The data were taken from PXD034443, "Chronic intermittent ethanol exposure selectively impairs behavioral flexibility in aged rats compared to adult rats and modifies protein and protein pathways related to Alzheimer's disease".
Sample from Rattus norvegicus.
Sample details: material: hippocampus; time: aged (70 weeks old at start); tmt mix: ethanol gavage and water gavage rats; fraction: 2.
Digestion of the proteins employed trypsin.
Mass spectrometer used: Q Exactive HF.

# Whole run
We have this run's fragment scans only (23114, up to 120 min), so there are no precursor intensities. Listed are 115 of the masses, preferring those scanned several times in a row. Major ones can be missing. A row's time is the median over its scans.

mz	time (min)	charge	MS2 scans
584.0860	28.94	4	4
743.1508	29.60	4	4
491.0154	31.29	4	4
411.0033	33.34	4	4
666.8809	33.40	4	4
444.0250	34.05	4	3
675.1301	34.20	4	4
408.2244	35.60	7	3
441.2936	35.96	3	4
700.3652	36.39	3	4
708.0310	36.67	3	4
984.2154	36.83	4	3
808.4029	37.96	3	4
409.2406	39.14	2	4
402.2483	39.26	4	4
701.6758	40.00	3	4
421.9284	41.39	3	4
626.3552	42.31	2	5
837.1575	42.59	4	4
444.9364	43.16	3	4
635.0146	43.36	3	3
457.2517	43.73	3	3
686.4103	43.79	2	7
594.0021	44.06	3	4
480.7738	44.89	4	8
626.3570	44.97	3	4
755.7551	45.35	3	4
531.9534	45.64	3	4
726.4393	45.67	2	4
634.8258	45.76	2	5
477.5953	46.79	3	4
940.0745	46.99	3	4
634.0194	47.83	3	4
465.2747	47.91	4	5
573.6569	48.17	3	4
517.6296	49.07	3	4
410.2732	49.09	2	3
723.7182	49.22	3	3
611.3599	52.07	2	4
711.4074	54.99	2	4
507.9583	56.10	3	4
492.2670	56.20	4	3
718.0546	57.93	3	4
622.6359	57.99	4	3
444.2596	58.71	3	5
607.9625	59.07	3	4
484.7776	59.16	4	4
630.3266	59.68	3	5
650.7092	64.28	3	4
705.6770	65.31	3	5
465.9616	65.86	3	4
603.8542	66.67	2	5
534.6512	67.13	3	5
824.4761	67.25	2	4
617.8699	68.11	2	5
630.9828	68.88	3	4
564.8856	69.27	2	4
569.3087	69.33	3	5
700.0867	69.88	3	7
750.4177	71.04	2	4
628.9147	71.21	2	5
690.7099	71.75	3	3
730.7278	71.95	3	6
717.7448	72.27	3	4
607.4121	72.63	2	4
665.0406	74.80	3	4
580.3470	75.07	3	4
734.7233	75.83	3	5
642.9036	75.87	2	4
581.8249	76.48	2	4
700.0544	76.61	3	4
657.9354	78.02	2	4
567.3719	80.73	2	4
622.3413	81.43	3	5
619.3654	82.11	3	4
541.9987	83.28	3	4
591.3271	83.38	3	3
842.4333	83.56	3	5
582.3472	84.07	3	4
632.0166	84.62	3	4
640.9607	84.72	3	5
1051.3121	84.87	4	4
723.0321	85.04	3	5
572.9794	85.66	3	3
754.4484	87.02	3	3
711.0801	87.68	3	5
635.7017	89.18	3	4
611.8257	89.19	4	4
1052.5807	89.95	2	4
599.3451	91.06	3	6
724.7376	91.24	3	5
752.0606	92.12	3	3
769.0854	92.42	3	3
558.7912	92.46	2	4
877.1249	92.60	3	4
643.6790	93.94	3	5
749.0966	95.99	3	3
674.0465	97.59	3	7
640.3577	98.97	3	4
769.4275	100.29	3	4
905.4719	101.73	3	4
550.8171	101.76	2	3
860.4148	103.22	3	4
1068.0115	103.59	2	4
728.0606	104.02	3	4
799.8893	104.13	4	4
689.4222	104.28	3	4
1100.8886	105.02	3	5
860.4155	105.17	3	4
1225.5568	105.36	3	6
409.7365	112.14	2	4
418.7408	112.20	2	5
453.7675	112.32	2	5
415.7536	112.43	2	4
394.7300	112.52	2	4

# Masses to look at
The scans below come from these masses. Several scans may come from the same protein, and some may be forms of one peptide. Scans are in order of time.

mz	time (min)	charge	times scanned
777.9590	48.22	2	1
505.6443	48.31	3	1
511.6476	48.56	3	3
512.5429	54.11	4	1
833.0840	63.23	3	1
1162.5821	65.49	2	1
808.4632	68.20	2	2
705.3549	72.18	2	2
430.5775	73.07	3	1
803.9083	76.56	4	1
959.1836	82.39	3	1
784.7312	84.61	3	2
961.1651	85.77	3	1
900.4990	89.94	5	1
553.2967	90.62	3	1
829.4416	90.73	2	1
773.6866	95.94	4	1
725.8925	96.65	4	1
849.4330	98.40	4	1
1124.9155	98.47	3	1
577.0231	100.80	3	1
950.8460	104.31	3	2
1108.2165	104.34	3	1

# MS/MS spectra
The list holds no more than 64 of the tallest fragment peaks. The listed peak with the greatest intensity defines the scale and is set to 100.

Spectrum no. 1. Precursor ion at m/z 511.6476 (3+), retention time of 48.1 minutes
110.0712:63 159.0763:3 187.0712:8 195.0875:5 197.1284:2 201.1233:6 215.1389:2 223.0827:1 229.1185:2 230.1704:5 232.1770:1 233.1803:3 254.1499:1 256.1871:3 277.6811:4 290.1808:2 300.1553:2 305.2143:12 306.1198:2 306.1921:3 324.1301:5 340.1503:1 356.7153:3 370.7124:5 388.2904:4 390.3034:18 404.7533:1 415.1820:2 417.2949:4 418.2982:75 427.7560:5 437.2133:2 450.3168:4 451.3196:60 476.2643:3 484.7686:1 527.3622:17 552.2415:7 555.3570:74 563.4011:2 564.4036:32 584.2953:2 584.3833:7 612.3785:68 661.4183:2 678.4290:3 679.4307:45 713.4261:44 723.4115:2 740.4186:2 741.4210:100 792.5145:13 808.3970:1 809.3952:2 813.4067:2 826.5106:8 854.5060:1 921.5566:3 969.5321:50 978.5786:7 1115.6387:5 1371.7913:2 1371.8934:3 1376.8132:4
Matched peaks: 451.3196 (y1) | 564.4036 (y2) | 679.4307 (y3) | 792.5145 (y4) | 921.5566 (y5) | 978.5786 (y6) | 1115.6387 (y7) | 418.2982 (b1) | 555.3570 (b2) | 612.3785 (b3) | 741.4210 (b4) | 854.5060 (b5) | 427.7560 (b5^2+) | 969.5321 (b6) | 661.4183 (y3-H2O) | 723.4115 (b4-H2O) | 476.2643 (b6-H2O^2+) | 390.3034 (a1) | 527.3622 (a2) | 584.3833 (a3) | 713.4261 (a4) | 826.5106 (a5) | 159.0763 (int GE-CO) | 187.0712 (int GE) | 195.0875 (int HG) | 201.1233 (int ID-CO) | 229.1185 (int ID) | 300.1553 (int GEI) | 306.1198 (int HGE-H2O) | 324.1301 (int HGE) | 415.1820 (int GEID) | 437.2133 (int HGEI) | 110.0712 (immonium H) | 305.2143 (intact tag)
Plausible peptides:
- (tmtpro)-IHGEIDIK(tmtpro) | 99%

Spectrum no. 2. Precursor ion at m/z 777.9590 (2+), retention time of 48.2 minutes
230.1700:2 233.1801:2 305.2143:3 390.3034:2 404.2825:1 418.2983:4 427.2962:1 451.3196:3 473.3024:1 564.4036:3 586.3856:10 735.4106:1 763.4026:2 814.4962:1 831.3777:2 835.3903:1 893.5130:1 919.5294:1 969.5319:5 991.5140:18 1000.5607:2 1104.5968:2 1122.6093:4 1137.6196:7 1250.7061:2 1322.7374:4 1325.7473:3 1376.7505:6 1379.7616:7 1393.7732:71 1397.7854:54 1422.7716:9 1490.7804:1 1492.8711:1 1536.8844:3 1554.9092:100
Matched peaks: 451.3196 (y1) | 564.4036 (y2) | 814.4962 (y4) | 1000.5607 (y6) | 1137.6196 (y7) | 418.2983 (b1) | 991.5140 (b6) | 1104.5968 (b7) | 390.3034 (a1) | 1554.9092 (p) | 305.2143 (intact tag)
Plausible peptides:
- (tmtpro)-IHGEIDIK(tmtpro) + a sodium ion in place of a proton (+21.982 Da) (site open) | 40%

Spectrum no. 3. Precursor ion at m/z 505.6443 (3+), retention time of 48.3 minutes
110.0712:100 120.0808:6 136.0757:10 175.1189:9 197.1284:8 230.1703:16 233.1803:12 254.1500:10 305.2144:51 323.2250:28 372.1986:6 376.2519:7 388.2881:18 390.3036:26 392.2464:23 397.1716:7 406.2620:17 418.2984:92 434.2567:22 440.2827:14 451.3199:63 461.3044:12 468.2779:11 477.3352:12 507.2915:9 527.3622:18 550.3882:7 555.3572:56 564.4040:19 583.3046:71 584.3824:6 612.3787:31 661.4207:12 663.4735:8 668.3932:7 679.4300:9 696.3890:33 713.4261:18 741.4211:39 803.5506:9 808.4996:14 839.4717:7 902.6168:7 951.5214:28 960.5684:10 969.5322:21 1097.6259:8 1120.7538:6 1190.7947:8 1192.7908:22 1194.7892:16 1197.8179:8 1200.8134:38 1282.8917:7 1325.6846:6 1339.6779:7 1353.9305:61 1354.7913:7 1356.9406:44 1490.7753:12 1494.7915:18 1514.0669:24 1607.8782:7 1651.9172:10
Relative to scan 1, the neutral mass is about 18.01 Da lighter. Shared peaks include that scan's b1, b2, b3, b4, y1 and y2. Moved by the same mass: scan 1's b6 to 951.5214, y3 to 661.4207, y6 to 960.5684, y7 to 1097.6259.
Matched peaks: 451.3199 (y1) | 564.4040 (y2) | 661.4207 (y3) | 960.5684 (y6) | 1097.6259 (y7) | 418.2984 (b1) | 555.3572 (b2) | 612.3787 (b3) | 741.4211 (b4) | 951.5214 (b6) | 390.3036 (a1) | 527.3622 (a2) | 584.3824 (a3) | 713.4261 (a4) | 397.1716 (int GEID(-h2o)) | 110.0712 (immonium H) | 305.2144 (intact tag)
Plausible peptides:
- (tmtpro)-IHGEID(-h2o)IK(tmtpro) | 70%
- (tmtpro)-IHGE(-h2o)IDIK(tmtpro) | 5%

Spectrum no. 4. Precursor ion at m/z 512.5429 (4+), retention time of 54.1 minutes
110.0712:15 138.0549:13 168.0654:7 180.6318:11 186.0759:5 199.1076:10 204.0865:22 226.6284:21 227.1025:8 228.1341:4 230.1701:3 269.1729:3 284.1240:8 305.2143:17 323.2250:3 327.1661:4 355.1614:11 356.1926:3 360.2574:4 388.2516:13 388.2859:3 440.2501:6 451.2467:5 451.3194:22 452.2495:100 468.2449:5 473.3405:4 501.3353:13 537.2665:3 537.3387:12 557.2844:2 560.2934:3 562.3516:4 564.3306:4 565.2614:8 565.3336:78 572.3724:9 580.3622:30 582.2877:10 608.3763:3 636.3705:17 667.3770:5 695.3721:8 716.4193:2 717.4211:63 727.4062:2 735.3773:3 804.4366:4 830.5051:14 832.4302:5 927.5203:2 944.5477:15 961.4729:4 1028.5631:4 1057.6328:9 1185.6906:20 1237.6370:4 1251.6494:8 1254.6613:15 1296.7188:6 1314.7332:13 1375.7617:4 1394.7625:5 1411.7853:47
Matched peaks: 451.3194 (y1) | 580.3622 (y2) | 717.4211 (y3) | 830.5051 (y4) | 944.5477 (y5) | 1057.6328 (y6) | 1185.6906 (y8) | 1314.7332 (y9) | 1411.7853 (y10) | 452.2495 (b1) | 565.3336 (b2) | 636.3705 (b3) | 562.3516 (y2-H2O) | 927.5203 (y5-NH3) | 1296.7188 (y9-H2O) | 1394.7625 (y10-NH3) | 501.3353 (b2-CH4SO) | 572.3724 (b3-CH4SO) | 537.3387 (a2) | 608.3763 (a3) | 199.1076 (int PE-CO) | 227.1025 (int PE) | 228.1341 (int LN) | 284.1240 (int PEG) | 355.1614 (int APEG) | 356.1926 (int GALN) | 468.2449 (int PEGAL) | 582.2877 (int PEGALN) | 110.0712 (immonium H) | 305.2143 (intact tag)
Plausible peptides:
- (tmtpro)-M(ox)LAPEGALNIHEK(tmtpro) | 99%

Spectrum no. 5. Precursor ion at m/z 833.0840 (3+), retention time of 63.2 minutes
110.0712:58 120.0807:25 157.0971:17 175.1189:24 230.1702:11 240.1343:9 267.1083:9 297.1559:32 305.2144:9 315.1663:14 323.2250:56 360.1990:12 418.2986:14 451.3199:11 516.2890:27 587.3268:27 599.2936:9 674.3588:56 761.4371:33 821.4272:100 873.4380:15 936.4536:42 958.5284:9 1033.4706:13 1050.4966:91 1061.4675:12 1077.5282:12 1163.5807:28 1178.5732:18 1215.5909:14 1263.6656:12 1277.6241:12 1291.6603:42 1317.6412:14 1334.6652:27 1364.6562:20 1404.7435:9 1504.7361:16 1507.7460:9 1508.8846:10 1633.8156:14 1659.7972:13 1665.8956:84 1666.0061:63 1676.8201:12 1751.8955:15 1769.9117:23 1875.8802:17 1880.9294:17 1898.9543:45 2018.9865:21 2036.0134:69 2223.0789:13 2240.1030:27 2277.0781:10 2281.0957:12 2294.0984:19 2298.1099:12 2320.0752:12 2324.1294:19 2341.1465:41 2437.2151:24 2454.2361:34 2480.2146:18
Matched peaks: none
Plausible peptides: none found

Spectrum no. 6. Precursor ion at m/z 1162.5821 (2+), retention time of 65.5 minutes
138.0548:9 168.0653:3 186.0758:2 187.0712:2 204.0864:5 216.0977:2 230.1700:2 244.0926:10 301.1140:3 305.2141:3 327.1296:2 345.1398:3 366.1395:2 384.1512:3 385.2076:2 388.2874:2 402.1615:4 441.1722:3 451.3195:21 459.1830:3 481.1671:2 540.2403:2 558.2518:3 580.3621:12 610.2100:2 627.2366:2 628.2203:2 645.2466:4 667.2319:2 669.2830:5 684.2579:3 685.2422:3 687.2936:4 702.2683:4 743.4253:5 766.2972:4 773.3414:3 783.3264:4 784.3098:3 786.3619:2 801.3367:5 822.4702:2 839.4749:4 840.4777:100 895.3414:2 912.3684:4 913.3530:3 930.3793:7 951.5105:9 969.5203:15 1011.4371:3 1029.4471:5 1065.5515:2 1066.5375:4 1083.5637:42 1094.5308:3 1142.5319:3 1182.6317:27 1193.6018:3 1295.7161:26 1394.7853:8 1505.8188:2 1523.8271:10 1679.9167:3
Matched peaks: 451.3195 (y1) | 580.3621 (y2) | 743.4253 (y3) | 840.4777 (y4) | 969.5203 (y5) | 1083.5637 (y6) | 1182.6317 (y7) | 1295.7161 (y8) | 1394.7853 (y9) | 1523.8271 (y10) | 1679.9167 (y12) | 244.0926 (b2) | 345.1398 (b3) | 402.1615 (b4) | 459.1830 (b5) | 645.2466 (b7) | 702.2683 (b8) | 801.3367 (b9) | 930.3793 (b10) | 1029.4471 (b11) | 1142.5319 (b12) | 822.4702 (y4-H2O) | 951.5105 (y5-H2O) | 1065.5515 (y6-H2O) | 1066.5375 (y6-NH3) | 1505.8188 (y10-H2O) | 327.1296 (b3-H2O) | 384.1512 (b4-H2O) | 441.1722 (b5-H2O) | 627.2366 (b7-H2O) | 628.2203 (b7-NH3) | 684.2579 (b8-H2O) | 685.2422 (b8-NH3) | 783.3264 (b9-H2O) | 784.3098 (b9-NH3) | 912.3684 (b10-H2O) | 913.3530 (b10-NH3) | 1011.4371 (b11-H2O) | 216.0977 (a2) | 773.3414 (a9) | 187.0712 (int GE) | 301.1140 (int GGGE) | 385.2076 (int GVEV) | 305.2141 (intact tag)
Plausible peptides:
- NETGGGEGVEVLVNEPYEK(tmtpro) | 99%

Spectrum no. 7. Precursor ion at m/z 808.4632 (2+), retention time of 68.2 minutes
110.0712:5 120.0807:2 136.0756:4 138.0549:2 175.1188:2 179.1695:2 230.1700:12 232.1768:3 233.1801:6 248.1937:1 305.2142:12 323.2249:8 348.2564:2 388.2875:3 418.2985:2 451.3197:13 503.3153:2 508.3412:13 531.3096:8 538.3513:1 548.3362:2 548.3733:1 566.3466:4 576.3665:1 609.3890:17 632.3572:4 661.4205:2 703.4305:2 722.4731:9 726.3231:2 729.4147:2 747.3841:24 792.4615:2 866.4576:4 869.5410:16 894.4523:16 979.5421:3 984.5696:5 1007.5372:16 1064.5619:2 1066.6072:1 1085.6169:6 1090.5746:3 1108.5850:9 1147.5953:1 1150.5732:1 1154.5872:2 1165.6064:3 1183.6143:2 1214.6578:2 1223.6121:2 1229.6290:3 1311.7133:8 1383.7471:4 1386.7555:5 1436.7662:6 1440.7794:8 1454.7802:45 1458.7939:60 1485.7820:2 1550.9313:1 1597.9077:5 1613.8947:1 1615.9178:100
Matched peaks: 451.3197 (y1) | 508.3412 (y2) | 609.3890 (y3) | 722.4731 (y4) | 869.5410 (y5) | 984.5696 (y6) | 1085.6169 (y7) | 1214.6578 (y8) | 531.3096 (b2) | 632.3572 (b3) | 747.3841 (b4) | 894.4523 (b5) | 1007.5372 (b6) | 1108.5850 (b7) | 1165.6064 (b8) | 1090.5746 (b7-H2O) | 1147.5953 (b8-H2O) | 503.3153 (a2) | 866.4576 (a5) | 979.5421 (a6) | 1615.9178 (p) | 120.0807 (immonium F) | 305.2142 (intact tag)
Plausible peptides:
- (tmtpro)-PETDFLTGK(tmtpro) | 99%

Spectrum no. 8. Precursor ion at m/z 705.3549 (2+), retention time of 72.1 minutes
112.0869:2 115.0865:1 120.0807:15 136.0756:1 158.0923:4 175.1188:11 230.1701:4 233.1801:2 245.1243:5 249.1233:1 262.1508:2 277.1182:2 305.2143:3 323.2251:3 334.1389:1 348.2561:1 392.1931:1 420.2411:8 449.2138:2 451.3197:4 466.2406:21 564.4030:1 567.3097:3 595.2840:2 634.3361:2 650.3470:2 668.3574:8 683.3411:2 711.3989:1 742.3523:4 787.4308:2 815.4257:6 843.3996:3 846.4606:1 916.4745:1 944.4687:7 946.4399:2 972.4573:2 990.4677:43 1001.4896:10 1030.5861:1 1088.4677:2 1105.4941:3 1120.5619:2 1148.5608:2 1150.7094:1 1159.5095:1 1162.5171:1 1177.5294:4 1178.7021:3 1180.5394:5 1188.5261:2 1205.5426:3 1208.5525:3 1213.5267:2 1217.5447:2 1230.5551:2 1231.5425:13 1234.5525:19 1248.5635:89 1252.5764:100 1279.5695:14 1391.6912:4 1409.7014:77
Matched peaks: 175.1188 (y1) | 262.1508 (y2) | 466.2406 (y4) | 595.2840 (y5) | 742.3523 (y6) | 843.3996 (y7) | 990.4677 (y8) | 420.2411 (b1) | 567.3097 (b2) | 668.3574 (b3) | 815.4257 (b4) | 944.4687 (b5) | 1001.4896 (b6) | 1148.5608 (b7) | 158.0923 (y1-NH3) | 245.1243 (y2-NH3) | 392.1931 (y3-NH3) | 449.2138 (y4-NH3) | 972.4573 (y8-H2O) | 650.3470 (b3-H2O) | 787.4308 (a4) | 916.4745 (a5) | 1120.5619 (a7) | 1409.7014 (p) | 334.1389 (int FEG) | 112.0869 (immonium R-NH3) | 120.0807 (immonium F) | 305.2143 (intact tag)
Plausible peptides:
- (tmtpro)-DFTFEGFSR | 99%

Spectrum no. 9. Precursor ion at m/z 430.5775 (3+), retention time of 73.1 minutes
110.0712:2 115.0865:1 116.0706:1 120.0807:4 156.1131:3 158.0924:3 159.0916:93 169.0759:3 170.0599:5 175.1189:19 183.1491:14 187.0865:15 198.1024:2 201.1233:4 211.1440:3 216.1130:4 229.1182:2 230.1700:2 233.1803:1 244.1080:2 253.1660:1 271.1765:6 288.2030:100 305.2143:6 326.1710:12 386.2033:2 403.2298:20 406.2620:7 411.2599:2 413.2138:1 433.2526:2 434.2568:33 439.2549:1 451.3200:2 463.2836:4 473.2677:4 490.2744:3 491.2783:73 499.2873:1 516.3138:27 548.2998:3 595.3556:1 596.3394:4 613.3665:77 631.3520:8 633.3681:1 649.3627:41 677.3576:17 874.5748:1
Matched peaks: 175.1189 (y1) | 288.2030 (y2) | 403.2298 (y3) | 516.3138 (y4) | 613.3665 (y5) | 434.2568 (b1) | 491.2783 (b2) | 677.3576 (b3) | 158.0924 (y1-NH3) | 271.1765 (y2-NH3) | 386.2033 (y3-NH3) | 499.2873 (y4-NH3) | 595.3556 (y5-H2O) | 596.3394 (y5-NH3) | 473.2677 (b2-H2O) | 406.2620 (a1) | 463.2836 (a2) | 649.3627 (a3) | 183.1491 (int PL-CO) | 201.1233 (int LD-CO) | 211.1440 (int PL) | 216.1130 (int GW-CO) | 229.1182 (int LD) | 244.1080 (int GW) | 326.1710 (int PLD) | 439.2549 (int PLDI) | 159.0916 (immonium W) | 305.2143 (intact tag)
Plausible peptides:
- (tmtpro)-EGWPLDIR | 99%

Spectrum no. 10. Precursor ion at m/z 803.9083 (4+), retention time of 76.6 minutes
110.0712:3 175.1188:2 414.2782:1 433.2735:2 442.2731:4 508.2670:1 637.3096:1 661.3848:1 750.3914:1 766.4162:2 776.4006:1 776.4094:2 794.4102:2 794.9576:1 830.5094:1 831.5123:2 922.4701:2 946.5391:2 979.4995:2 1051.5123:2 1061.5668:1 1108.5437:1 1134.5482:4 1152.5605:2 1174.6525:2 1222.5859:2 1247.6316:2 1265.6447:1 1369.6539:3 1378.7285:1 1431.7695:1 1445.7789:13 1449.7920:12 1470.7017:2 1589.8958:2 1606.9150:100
Matched peaks: 175.1188 (y1) | 508.2670 (y3) | 637.3096 (y4) | 750.3914 (y5) | 979.4995 (y7) | 1108.5437 (y8) | 1222.5859 (y9) | 1369.6539 (y10) | 1470.7017 (y11) | 442.2731 (b1) | 794.4102 (b5) | 922.4701 (b6) | 1051.5123 (b7) | 1152.5605 (b8) | 1265.6447 (b9) | 1378.7285 (b10) | 776.4006 (b5-H2O) | 1134.5482 (b8-H2O) | 1247.6316 (b9-H2O) | 414.2782 (a1) | 766.4162 (a5) | 110.0712 (immonium H)
Plausible peptides:
- (tmtpro)-HPN(-nh3)GTQETILLNHTFNETQIEWFR | 70%

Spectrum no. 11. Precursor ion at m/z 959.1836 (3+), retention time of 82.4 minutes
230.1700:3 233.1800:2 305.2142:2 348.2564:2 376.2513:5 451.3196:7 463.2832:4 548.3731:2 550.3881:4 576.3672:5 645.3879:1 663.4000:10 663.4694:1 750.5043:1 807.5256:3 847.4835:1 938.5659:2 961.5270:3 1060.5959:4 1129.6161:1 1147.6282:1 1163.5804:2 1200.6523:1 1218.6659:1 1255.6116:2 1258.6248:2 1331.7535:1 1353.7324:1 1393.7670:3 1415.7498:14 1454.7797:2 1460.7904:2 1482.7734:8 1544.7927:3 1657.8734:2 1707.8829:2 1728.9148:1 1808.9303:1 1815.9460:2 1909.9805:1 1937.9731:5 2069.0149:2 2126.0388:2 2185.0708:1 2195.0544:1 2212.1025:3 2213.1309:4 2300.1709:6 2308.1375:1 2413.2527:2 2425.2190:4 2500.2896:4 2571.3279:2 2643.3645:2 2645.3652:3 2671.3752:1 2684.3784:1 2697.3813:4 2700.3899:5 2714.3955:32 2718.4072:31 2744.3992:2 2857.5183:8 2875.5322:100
Matched peaks: 451.3196 (y1) | 550.3881 (y2) | 663.4694 (y3) | 750.5043 (y4) | 807.5256 (y5) | 938.5659 (y6) | 1393.7670 (y10) | 1544.7927 (y11) | 1657.8734 (y12) | 1728.9148 (y13) | 1815.9460 (y14) | 2213.1309 (y18) | 2300.1709 (y19) | 2413.2527 (y20) | 2500.2896 (y21) | 376.2513 (b1) | 463.2832 (b2) | 576.3672 (b3) | 663.4000 (b4) | 847.4835 (b6) | 961.5270 (b7) | 1060.5959 (b8) | 1147.6282 (b9) | 1218.6659 (b10) | 1331.7535 (b11) | 1482.7734 (b12) | 1707.8829 (b14) | 1808.9303 (b15) | 1937.9731 (b16) | 2069.0149 (b17) | 2126.0388 (b18) | 2425.2190 (b21) | 645.3879 (b4-H2O) | 1129.6161 (b9-H2O) | 1200.6523 (b10-H2O) | 2195.0544 (b19-H2O) | 2308.1375 (b20-H2O) | 348.2564 (a1) | 548.3731 (a3) | 1454.7797 (a12) | 1909.9805 (a16) | 2875.5322 (p) | 305.2142 (intact tag)
Plausible peptides:
- (tmtpro)-ASISPSNVSALEPQTEMGSIVK(tmtpro) with a sodium ion in place of a proton (+21.982 Da) (unlocalised) | 90%

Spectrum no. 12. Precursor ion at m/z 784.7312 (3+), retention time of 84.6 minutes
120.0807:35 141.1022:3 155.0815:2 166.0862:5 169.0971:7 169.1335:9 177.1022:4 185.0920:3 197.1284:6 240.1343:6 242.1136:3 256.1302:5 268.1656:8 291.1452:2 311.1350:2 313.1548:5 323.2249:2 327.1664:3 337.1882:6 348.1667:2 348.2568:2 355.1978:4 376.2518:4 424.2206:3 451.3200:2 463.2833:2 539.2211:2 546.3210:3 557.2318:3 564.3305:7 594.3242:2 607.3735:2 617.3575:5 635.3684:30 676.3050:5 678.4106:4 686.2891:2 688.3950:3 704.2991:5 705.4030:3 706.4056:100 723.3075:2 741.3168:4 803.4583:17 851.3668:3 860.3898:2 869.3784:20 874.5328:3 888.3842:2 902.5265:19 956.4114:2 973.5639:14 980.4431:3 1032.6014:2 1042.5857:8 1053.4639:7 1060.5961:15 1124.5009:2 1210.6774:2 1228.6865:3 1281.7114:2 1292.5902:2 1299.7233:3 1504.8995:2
Matched peaks: 166.0862 (y1) | 313.1548 (y2) | 869.3784 (y10) | 956.4114 (y11) | 1053.4639 (y12) | 1124.5009 (y13) | 1292.5902 (y15) | 376.2518 (b1) | 463.2833 (b2) | 564.3305 (b3) | 635.3684 (b4) | 706.4056 (b5) | 803.4583 (b6) | 902.5265 (b7) | 973.5639 (b8) | 1060.5961 (b9) | 1228.6865 (b11) | 1299.7233 (b12) | 851.3668 (y10-H2O) | 546.3210 (b3-H2O) | 617.3575 (b4-H2O) | 688.3950 (b5-H2O) | 1042.5857 (b9-H2O) | 1210.6774 (b11-H2O) | 1281.7114 (b12-H2O) | 348.2568 (a1) | 607.3735 (a4) | 678.4106 (a5) | 874.5328 (a7) | 1032.6014 (a9) | 141.1022 (int AP-CO) | 155.0815 (int PG) | 169.0971 (int AP) | 169.1335 (int PV-CO) | 185.0920 (int SP) | 197.1284 (int PV) | 240.1343 (int AAP) | 242.1136 (int SPG) | 256.1302 (int ASP) | 268.1656 (int APV) | 327.1664 (int ASPA) | 337.1882 (int PAAP) | 355.1978 (int PVAS) | 424.2206 (int PAAPS) | 120.0807 (immonium F)
Plausible peptides:
- (tmtpro)-ASTAAPVASPAAPSPGSSGGGGFF | 99%

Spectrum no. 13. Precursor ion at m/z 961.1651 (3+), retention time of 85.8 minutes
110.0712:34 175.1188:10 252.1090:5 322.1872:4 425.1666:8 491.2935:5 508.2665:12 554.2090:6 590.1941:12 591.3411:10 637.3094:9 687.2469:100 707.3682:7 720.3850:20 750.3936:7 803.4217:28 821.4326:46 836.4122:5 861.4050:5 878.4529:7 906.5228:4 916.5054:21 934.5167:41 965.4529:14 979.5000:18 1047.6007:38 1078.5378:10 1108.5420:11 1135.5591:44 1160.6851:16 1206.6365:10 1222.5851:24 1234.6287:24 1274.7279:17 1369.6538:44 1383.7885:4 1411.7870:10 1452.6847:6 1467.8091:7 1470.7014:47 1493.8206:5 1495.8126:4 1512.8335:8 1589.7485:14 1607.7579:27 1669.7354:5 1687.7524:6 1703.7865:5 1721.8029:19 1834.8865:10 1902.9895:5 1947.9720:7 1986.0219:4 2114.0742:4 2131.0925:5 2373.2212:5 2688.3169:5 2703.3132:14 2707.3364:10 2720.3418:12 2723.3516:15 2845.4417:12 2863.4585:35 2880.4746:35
Matched peaks: 175.1188 (y1) | 322.1872 (y2) | 508.2665 (y3) | 637.3094 (y4) | 750.3936 (y5) | 878.4529 (y6) | 979.5000 (y7) | 1108.5420 (y8) | 1222.5851 (y9) | 1369.6538 (y10) | 1470.7014 (y11) | 1607.7579 (y12) | 1721.8029 (y13) | 861.4050 (y13^2+) | 1834.8865 (y14) | 1947.9720 (y15) | 591.3411 (b3) | 720.3850 (b4) | 821.4326 (b5) | 934.5167 (b6) | 1047.6007 (b7) | 1160.6851 (b8) | 1274.7279 (b9) | 1411.7870 (b10) | 1512.8335 (b11) | 1902.9895 (b14) | 1452.6847 (y11-H2O) | 1589.7485 (y12-H2O) | 1703.7865 (y13-H2O) | 803.4217 (b5-H2O) | 916.5054 (b6-H2O) | 1495.8126 (b11-NH3) | 1986.0219 (b15-H2O) | 2114.0742 (b16-H2O) | 906.5228 (a6) | 1383.7885 (a10) | 252.1090 (int NH) | 110.0712 (immonium H)
Plausible peptides:
- (tmtpro)-GTQETILLNHTFNETQIEWFR | 99%

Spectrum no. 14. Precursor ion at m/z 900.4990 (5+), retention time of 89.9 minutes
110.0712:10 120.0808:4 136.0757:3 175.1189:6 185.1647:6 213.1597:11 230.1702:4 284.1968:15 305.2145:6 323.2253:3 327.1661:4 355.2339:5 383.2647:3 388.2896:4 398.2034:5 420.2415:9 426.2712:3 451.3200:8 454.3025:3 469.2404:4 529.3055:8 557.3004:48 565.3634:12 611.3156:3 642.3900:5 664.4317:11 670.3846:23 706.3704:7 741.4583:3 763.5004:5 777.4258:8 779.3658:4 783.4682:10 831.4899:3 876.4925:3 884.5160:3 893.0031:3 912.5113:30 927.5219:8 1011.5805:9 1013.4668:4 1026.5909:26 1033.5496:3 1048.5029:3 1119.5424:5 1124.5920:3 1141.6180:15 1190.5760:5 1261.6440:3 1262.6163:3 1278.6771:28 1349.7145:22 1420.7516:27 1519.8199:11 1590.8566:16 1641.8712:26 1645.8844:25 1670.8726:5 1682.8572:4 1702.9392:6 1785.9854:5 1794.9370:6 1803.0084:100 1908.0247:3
Matched peaks: 451.3200 (y1) | 565.3634 (y2) | 664.4317 (y3) | 763.5004 (y4) | 420.2415 (b1) | 557.3004 (b2) | 670.3846 (b3) | 783.4682 (b4) | 912.5113 (b5) | 1011.5805 (b6) | 529.3055 (a2) | 642.3900 (a3) | 884.5160 (a5) | 284.1968 (int LIG) | 355.2339 (int QLI) | 426.2712 (int LVVN) | 454.3025 (int QLIV) | 110.0712 (immonium H) | 305.2145 (intact tag)
Plausible peptides:
- (tmtpro)-DHIIEVVGSSM(ox)PLIGDHQDEDK(tmtpro)QLIVELVVNK(tmtpro) | 90%

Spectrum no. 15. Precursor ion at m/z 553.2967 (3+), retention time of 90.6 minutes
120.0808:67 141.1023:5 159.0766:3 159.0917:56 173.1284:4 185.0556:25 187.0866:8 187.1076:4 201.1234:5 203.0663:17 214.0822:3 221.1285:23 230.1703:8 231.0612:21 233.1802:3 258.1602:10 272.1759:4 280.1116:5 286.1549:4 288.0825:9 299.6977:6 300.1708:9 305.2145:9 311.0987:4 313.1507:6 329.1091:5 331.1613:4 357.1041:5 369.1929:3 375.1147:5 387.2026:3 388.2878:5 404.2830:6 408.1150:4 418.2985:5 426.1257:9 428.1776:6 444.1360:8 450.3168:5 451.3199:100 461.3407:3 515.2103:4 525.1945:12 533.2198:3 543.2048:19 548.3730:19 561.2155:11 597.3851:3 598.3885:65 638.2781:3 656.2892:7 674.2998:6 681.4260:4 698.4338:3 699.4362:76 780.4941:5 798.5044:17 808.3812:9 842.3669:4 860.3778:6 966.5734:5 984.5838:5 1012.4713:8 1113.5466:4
Matched peaks: 451.3199 (y1) | 598.3885 (y2) | 299.6977 (y2^2+) | 699.4362 (y3) | 798.5044 (y4) | 984.5838 (y5) | 231.0612 (b2) | 288.0825 (b3) | 375.1147 (b4) | 561.2155 (b6) | 674.2998 (b7) | 860.3778 (b8) | 681.4260 (y3-H2O) | 780.4941 (y4-H2O) | 966.5734 (y5-H2O) | 357.1041 (b4-H2O) | 444.1360 (b5-H2O) | 543.2048 (b6-H2O) | 656.2892 (b7-H2O) | 842.3669 (b8-H2O) | 203.0663 (a2) | 533.2198 (a6) | 173.1284 (int VT-CO) | 187.1076 (int SV) | 201.1234 (int VT) | 258.1602 (int WV-CO) | 272.1759 (int IW-CO) | 286.1549 (int WV) | 300.1708 (int IW) | 331.1613 (int GSSV) | 369.1929 (int WVT-H2O) | 387.2026 (int WVT) | 120.0808 (immonium F) | 159.0917 (immonium W) | 305.2145 (intact tag)
Plausible peptides:
- DDGSSVIWVTFK(tmtpro) | 99%

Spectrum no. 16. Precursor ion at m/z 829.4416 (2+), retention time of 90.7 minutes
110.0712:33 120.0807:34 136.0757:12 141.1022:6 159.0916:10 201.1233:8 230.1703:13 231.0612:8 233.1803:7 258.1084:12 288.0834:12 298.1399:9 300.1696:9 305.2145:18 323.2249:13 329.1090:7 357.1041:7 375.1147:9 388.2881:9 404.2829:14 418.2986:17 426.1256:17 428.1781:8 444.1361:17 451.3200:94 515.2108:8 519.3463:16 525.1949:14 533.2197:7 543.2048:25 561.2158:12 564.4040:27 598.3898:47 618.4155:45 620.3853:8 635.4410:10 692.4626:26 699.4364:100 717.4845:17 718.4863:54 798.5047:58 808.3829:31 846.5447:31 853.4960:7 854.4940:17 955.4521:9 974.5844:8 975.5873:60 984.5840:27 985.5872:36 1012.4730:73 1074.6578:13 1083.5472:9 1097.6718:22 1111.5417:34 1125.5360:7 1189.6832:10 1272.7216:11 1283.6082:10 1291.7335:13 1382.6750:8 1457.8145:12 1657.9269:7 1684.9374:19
Same neutral mass as scan 15, in a different charge state and at about the same time. The peaks in common include that scan's b3, b4, b6, y1, y2, y3, y4 and y5.
Matched peaks: 451.3200 (y1) | 598.3898 (y2) | 699.4364 (y3) | 798.5047 (y4) | 984.5840 (y5) | 1097.6718 (y6) | 231.0612 (b2) | 288.0834 (b3) | 375.1147 (b4) | 561.2158 (b6) | 357.1041 (b4-H2O) | 444.1361 (b5-H2O) | 543.2048 (b6-H2O) | 533.2197 (a6) | 120.0807 (immonium F) | 159.0916 (immonium W) | 305.2145 (intact tag)
Plausible peptides:
- DDGSSVIWVTFK(tmtpro) | 99%

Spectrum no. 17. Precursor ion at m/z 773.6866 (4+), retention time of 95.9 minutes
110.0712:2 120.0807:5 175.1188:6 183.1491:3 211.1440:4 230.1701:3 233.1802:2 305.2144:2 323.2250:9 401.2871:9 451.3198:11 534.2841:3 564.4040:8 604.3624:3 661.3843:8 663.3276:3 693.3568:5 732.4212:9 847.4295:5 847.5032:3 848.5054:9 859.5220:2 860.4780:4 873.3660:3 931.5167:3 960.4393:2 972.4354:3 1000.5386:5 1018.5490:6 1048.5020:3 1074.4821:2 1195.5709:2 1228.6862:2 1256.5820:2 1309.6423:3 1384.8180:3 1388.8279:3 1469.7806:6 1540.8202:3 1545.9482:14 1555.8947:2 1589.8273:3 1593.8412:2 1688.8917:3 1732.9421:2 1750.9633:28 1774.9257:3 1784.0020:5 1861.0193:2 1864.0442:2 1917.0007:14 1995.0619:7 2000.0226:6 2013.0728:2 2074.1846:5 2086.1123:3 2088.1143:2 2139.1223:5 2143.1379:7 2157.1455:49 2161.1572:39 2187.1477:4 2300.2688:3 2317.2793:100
Matched peaks: 451.3198 (y1) | 564.4040 (y2) | 1750.9633 (y14) | 1864.0442 (y15) | 2074.1846 (y17) | 604.3624 (b3) | 661.3843 (b4) | 732.4212 (b5) | 860.4780 (b6) | 931.5167 (b7) | 1018.5490 (b8) | 1228.6862 (b10) | 1774.9257 (b16) | 1732.9421 (y14-H2O) | 1000.5386 (b8-H2O) | 305.2144 (intact tag)
Plausible peptides:
- (tmtpro)-GIEGAQASPLIPGAGEIINADNIIK(tmtpro) with a sodium ion in place of a proton (+21.982 Da) (unlocalised) | 40%

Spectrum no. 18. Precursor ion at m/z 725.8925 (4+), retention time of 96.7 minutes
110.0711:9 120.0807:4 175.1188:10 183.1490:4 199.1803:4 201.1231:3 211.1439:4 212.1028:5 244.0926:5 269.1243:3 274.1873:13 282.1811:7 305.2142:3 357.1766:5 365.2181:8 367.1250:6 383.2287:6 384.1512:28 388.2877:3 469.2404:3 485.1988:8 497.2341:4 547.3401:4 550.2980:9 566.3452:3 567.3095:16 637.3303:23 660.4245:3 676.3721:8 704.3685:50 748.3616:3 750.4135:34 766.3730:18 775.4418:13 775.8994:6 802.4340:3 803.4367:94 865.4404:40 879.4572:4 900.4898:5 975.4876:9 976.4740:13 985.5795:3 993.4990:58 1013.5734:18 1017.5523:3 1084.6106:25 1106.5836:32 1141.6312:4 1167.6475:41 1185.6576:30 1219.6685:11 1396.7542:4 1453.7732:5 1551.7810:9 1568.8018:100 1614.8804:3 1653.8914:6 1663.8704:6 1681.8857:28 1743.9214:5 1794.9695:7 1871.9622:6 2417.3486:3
Matched peaks: 175.1188 (y1) | 274.1873 (y2) | 550.2980 (y4) | 637.3303 (y5) | 750.4135 (y6) | 865.4404 (y7) | 993.4990 (y8) | 1106.5836 (y9) | 1219.6685 (y10) | 567.3095 (b2) | 704.3685 (b3) | 803.4367 (b4) | 900.4898 (b5) | 1013.5734 (b6) | 1084.6106 (b7) | 1185.6576 (b8) | 1396.7542 (b10) | 1453.7732 (b11) | 1568.8018 (b12) | 1681.8857 (b13) | 1794.9695 (b14) | 975.4876 (y8-H2O) | 976.4740 (y8-NH3) | 1551.7810 (b12-NH3) | 775.8994 (b12-H2O^2+) | 1663.8704 (b13-H2O) | 676.3721 (a3) | 775.4418 (a4) | 985.5795 (a6) | 1653.8914 (a13) | 183.1490 (int PL-CO) | 201.1231 (int LS) | 211.1439 (int PL) | 212.1028 (int PN) | 244.0926 (int QD) | 269.1243 (int PNG) | 282.1811 (int PLA) | 357.1766 (int IQD) | 383.2287 (int PLAT) | 384.1512 (int PNGD) | 497.2341 (int PNGDI) | 110.0711 (immonium H) | 120.0807 (immonium F) | 305.2142 (intact tag)
Plausible peptides:
- (tmtpro)-FDHVPLATPNGDILIQDLSFEVR | 99%

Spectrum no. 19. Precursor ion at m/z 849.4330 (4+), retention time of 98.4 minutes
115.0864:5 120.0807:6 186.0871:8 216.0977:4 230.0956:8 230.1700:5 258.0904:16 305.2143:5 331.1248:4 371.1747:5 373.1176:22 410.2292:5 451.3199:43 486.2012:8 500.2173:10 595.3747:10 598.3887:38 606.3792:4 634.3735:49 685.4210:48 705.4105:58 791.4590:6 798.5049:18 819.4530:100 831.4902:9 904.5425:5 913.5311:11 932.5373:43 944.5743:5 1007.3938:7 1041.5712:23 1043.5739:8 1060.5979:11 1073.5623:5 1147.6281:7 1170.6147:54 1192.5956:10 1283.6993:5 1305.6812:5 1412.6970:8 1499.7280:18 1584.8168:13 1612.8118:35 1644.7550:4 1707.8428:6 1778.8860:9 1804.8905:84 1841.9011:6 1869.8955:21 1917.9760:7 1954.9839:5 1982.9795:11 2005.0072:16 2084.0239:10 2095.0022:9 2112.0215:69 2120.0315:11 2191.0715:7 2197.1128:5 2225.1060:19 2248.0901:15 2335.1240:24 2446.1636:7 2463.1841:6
Matched peaks: 451.3199 (y1) | 598.3887 (y2) | 685.4210 (y3) | 798.5049 (y4) | 913.5311 (y5) | 1073.5623 (y6) | 1170.6147 (y7) | 1283.6993 (y8) | 1707.8428 (y11) | 1804.8905 (y12) | 1917.9760 (y13) | 2005.0072 (y14) | 2120.0315 (y15) | 2191.0715 (y16) | 2248.0901 (y17) | 2335.1240 (y18) | 2463.1841 (y19) | 634.3735 (b3) | 705.4105 (b4) | 819.4530 (b5) | 932.5373 (b6) | 1060.5979 (b7) | 1147.6281 (b8) | 2112.0215 (b17) | 2225.1060 (b18) | 2446.1636 (y19-NH3) | 1043.5739 (b7-NH3) | 2095.0022 (b17-NH3) | 606.3792 (a3) | 791.4590 (a5) | 904.5425 (a6) | 2084.0239 (a17) | 2197.1128 (a18) | 186.0871 (int AN) | 216.0977 (int QS) | 230.0956 (int PC(cam)-CO) | 258.0904 (int PC(cam)) | 331.1248 (int SGAD) | 371.1747 (int LPC(cam)) | 373.1176 (int PC(cam)D) | 486.2012 (int LPC(cam)D) | 120.0807 (immonium F) | 305.2143 (intact tag)
Plausible peptides:
- (tmtpro)-SEIANIQSGADSLPC(cam)LELPC(cam)DLSFK(tmtpro) + a sodium ion in place of a proton (+21.982 Da) (site open) | 90%

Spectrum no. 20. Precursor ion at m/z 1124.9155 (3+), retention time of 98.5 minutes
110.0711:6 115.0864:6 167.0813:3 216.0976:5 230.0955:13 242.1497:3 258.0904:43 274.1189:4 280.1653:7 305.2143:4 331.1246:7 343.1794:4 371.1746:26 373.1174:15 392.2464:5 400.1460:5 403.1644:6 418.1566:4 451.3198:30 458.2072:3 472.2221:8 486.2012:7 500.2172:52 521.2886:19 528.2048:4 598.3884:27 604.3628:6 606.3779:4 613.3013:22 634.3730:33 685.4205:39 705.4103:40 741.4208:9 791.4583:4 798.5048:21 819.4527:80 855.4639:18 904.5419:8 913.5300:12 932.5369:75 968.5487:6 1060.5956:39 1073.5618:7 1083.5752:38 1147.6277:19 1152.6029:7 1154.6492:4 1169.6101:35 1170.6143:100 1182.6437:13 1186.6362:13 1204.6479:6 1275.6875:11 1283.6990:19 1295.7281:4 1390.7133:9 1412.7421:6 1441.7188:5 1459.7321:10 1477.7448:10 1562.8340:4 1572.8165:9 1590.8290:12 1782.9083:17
Against scan 19, this peptide measures about 21.98 Da lighter. Recurring here: that scan's y1, y2, y3, y4, y5, y6, y7 and y8. Shifted by that mass: scan 19's y12 to 1782.9083.
Matched peaks: 451.3198 (y1) | 598.3884 (y2) | 685.4205 (y3) | 798.5048 (y4) | 913.5300 (y5) | 1073.5618 (y6) | 1170.6143 (y7) | 1283.6990 (y8) | 1412.7421 (y9) | 1782.9083 (y12) | 392.2464 (b1) | 521.2886 (b2) | 634.3730 (b3) | 705.4103 (b4) | 819.4527 (b5) | 932.5369 (b6) | 1060.5956 (b7) | 1147.6277 (b8) | 1204.6479 (b9) | 1275.6875 (b10) | 1390.7133 (b11) | 1477.7448 (b12) | 1590.8290 (b13) | 1152.6029 (y7-H2O) | 1186.6362 (b9-H2O) | 1459.7321 (b12-H2O) | 1572.8165 (b13-H2O) | 606.3779 (a3) | 791.4583 (a5) | 904.5419 (a6) | 1562.8340 (a13) | 216.0976 (int QS) | 230.0955 (int PC(cam)-CO) | 242.1497 (int IQ) | 258.0904 (int PC(cam)) | 331.1246 (int SGAD) | 371.1746 (int LPC(cam)) | 373.1174 (int PC(cam)D) | 403.1644 (int C(cam)LE) | 458.2072 (int SLPC(cam)) | 486.2012 (int LPC(cam)D) | 500.2172 (int PC(cam)LE) | 613.3013 (int PC(cam)LEL) | 305.2143 (intact tag)
Plausible peptides:
- (tmtpro)-SEIANIQSGADSLPC(cam)LELPC(cam)DLSFK(tmtpro) | 99%

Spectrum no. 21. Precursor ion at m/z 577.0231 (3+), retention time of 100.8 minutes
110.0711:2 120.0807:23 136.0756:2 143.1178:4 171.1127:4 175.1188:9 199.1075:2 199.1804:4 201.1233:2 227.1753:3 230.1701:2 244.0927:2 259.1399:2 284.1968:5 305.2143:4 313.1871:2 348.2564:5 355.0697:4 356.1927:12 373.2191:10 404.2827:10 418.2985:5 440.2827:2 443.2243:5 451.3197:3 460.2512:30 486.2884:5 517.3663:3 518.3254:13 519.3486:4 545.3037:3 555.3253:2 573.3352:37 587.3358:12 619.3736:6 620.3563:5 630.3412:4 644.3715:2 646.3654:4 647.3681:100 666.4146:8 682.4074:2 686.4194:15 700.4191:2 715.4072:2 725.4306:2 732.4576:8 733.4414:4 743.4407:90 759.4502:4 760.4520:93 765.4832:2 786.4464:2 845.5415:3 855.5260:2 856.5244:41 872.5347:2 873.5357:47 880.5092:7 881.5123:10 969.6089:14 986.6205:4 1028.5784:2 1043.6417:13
Matched peaks: 175.1188 (y1) | 373.2191 (y3) | 460.2512 (y4) | 573.3352 (y5) | 686.4194 (y6) | 743.4407 (y7) | 856.5244 (y8) | 969.6089 (y9) | 404.2827 (b1) | 518.3254 (b2) | 647.3681 (b3) | 760.4520 (b4) | 873.5357 (b5) | 986.6205 (b6) | 1043.6417 (b7) | 259.1399 (y2-NH3) | 356.1927 (y3-NH3) | 443.2243 (y4-NH3) | 555.3253 (y5-H2O) | 725.4306 (y7-H2O) | 630.3412 (b3-NH3) | 855.5260 (b5-H2O) | 619.3736 (a3) | 732.4576 (a4) | 845.5415 (a5) | 143.1178 (int LG-CO) | 171.1127 (int LG) | 199.1075 (int PT) | 199.1804 (int LL-CO) | 201.1233 (int LS) | 227.1753 (int LL) | 244.0927 (int NE) | 284.1968 (int LLG) | 305.2143 (intact tag)
Plausible peptides:
- (tmtpro)-VNELLLGILSPTR | 99%

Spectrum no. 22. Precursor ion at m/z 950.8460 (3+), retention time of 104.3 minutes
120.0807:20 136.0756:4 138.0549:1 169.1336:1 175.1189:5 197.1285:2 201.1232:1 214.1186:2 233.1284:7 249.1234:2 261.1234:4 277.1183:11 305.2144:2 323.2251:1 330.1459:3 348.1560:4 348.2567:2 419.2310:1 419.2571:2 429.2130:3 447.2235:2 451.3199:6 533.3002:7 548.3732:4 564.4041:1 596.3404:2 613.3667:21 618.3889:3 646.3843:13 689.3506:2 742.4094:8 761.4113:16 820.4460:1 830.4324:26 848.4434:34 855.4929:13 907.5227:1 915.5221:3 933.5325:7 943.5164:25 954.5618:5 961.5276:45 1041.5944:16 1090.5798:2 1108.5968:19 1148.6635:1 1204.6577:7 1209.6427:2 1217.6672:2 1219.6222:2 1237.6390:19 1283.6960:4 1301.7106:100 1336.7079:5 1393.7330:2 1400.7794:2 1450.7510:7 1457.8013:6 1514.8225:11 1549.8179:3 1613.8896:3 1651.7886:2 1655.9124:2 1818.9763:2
Matched peaks: 175.1189 (y1) | 613.3667 (y5) | 742.4094 (y6) | 855.4929 (y7) | 954.5618 (y8) | 1041.5944 (y9) | 1204.6577 (y10) | 1301.7106 (y11) | 1400.7794 (y12) | 1457.8013 (y13) | 1514.8225 (y14) | 1613.8896 (y15) | 419.2571 (b1) | 533.3002 (b2) | 646.3843 (b3) | 761.4113 (b4) | 848.4434 (b5) | 961.5276 (b6) | 1108.5968 (b7) | 1237.6390 (b8) | 1336.7079 (b9) | 1393.7330 (b10) | 1450.7510 (b11) | 1549.8179 (b12) | 596.3404 (y5-NH3) | 1283.6960 (y11-H2O) | 830.4324 (b5-H2O) | 943.5164 (b6-H2O) | 1090.5798 (b7-H2O) | 1219.6222 (b8-H2O) | 618.3889 (a3) | 820.4460 (a5) | 933.5325 (a6) | 1209.6427 (a8) | 169.1336 (int VP-CO) | 197.1285 (int VP) | 201.1232 (int SI) | 214.1186 (int VGG) | 233.1284 (int PY-CO) | 249.1234 (int FE-CO) | 261.1234 (int PY) | 277.1183 (int FE) | 330.1459 (int PYS-H2O) | 348.1560 (int PYS) | 447.2235 (int VPYS) | 689.3506 (int PYSVLE) | 120.0807 (immonium F) | 136.0756 (immonium Y) | 305.2144 (intact tag)
Plausible peptides:
- (tmtpro)-NNIDSIFEVGGVPYSVLEPVLER | 99%

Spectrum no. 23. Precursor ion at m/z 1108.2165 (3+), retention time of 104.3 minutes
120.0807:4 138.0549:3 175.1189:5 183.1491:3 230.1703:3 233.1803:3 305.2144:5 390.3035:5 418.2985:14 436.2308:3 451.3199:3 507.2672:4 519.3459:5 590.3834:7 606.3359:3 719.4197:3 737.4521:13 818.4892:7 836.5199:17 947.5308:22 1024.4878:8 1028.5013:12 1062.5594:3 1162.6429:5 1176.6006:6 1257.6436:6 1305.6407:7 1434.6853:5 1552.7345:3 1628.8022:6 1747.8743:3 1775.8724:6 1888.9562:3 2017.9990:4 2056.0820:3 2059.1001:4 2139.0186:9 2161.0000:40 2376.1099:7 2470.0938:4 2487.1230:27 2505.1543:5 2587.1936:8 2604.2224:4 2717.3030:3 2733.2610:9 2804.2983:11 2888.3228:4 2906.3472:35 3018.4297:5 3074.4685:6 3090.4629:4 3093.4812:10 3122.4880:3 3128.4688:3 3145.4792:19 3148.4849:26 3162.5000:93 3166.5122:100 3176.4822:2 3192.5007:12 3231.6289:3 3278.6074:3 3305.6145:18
Matched peaks: none
Plausible peptides: no reliable match

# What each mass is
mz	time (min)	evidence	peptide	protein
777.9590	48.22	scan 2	(tmtpro)-IHGEIDIK(tmtpro), carrying a sodium ion in place of a proton (+21.982 Da) at an undetermined site (only a guess)	Syn1, if the peptide is right
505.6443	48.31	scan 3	(tmtpro)-IHGEID(-h2o)IK(tmtpro) (uncertain)	Syn1, if the peptide is right
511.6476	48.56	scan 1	(tmtpro)-IHGEIDIK(tmtpro)	Syn1
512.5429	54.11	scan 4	(tmtpro)-M(ox)LAPEGALNIHEK(tmtpro)	Pitpna
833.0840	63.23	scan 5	unlabelled	-
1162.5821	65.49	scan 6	NETGGGEGVEVLVNEPYEK(tmtpro)	Pitpna
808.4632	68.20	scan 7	(tmtpro)-PETDFLTGK(tmtpro)	Aco2
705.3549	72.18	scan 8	(tmtpro)-DFTFEGFSR	Zer1
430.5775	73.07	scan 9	(tmtpro)-EGWPLDIR	Aco2
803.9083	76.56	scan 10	(tmtpro)-HPN(-nh3)GTQETILLNHTFNETQIEWFR (uncertain)	Aco2, if the peptide is right
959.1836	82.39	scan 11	(tmtpro)-ASISPSNVSALEPQTEMGSIVK(tmtpro) with a sodium ion in place of a proton (+21.982 Da); the site is not settled	Rtn4
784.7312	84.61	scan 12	(tmtpro)-ASTAAPVASPAAPSPGSSGGGGFF	Syn1
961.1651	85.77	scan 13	(tmtpro)-GTQETILLNHTFNETQIEWFR	Aco2
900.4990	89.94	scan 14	(tmtpro)-DHIIEVVGSSM(ox)PLIGDHQDEDK(tmtpro)QLIVELVVNK(tmtpro)	Syn1
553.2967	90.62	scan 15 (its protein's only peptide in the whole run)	DDGSSVIWVTFK(tmtpro)	Cotl1 (rests on one peptide)
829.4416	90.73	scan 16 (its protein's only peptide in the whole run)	DDGSSVIWVTFK(tmtpro)	Cotl1 (rests on one peptide)
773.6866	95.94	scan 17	(tmtpro)-GIEGAQASPLIPGAGEIINADNIIK(tmtpro) plus a sodium ion in place of a proton (+21.982 Da), site not determined (only a guess)	Abcd3, if the peptide is right
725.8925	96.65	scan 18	(tmtpro)-FDHVPLATPNGDILIQDLSFEVR	Abcd3
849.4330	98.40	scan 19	(tmtpro)-SEIANIQSGADSLPC(cam)LELPC(cam)DLSFK(tmtpro) + a sodium ion in place of a proton (+21.982 Da) (site open)	Rtn4
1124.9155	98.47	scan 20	(tmtpro)-SEIANIQSGADSLPC(cam)LELPC(cam)DLSFK(tmtpro)	Rtn4
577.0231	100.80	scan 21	(tmtpro)-VNELLLGILSPTR	Zer1
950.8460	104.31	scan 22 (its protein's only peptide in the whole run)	(tmtpro)-NNIDSIFEVGGVPYSVLEPVLER	Eloa (rests on one peptide)
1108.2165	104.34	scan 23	unlabelled	-

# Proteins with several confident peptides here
- Scans 1, 12 and 14: 3 peptides of Synapsin-1 (Syn1, P09951). These scans cover residues 54-77, 135-142 and 382-413 of its 704 residues. Scans 2 and 3 may belong here too.
- Scans 4 and 6: 2 peptides of Phosphatidylinositol transfer protein alpha isoform (Pitpna, P16446). These scans cover residues 32-50 and 75-87 of its 271 residues.
- Scans 7, 9 and 13: 3 peptides of Aconitate hydratase, mitochondrial (Aco2, Q9ER34). These scans cover residues 371-378, 509-517 and 747-767 of its 780 residues. Scan 10 may belong here too.
- Scans 8 and 21: 2 peptides of Zyg-11 related, cell cycle regulator (Zer1, A0ABK0LLN4). These scans cover residues 275-283 and 585-597 of its 873 residues.
- Scans 11, 19 and 20: 2 peptides of Reticulon-4 (Rtn4, Q9JK11). These scans cover residues 871-895 and 919-940 of its 1163 residues.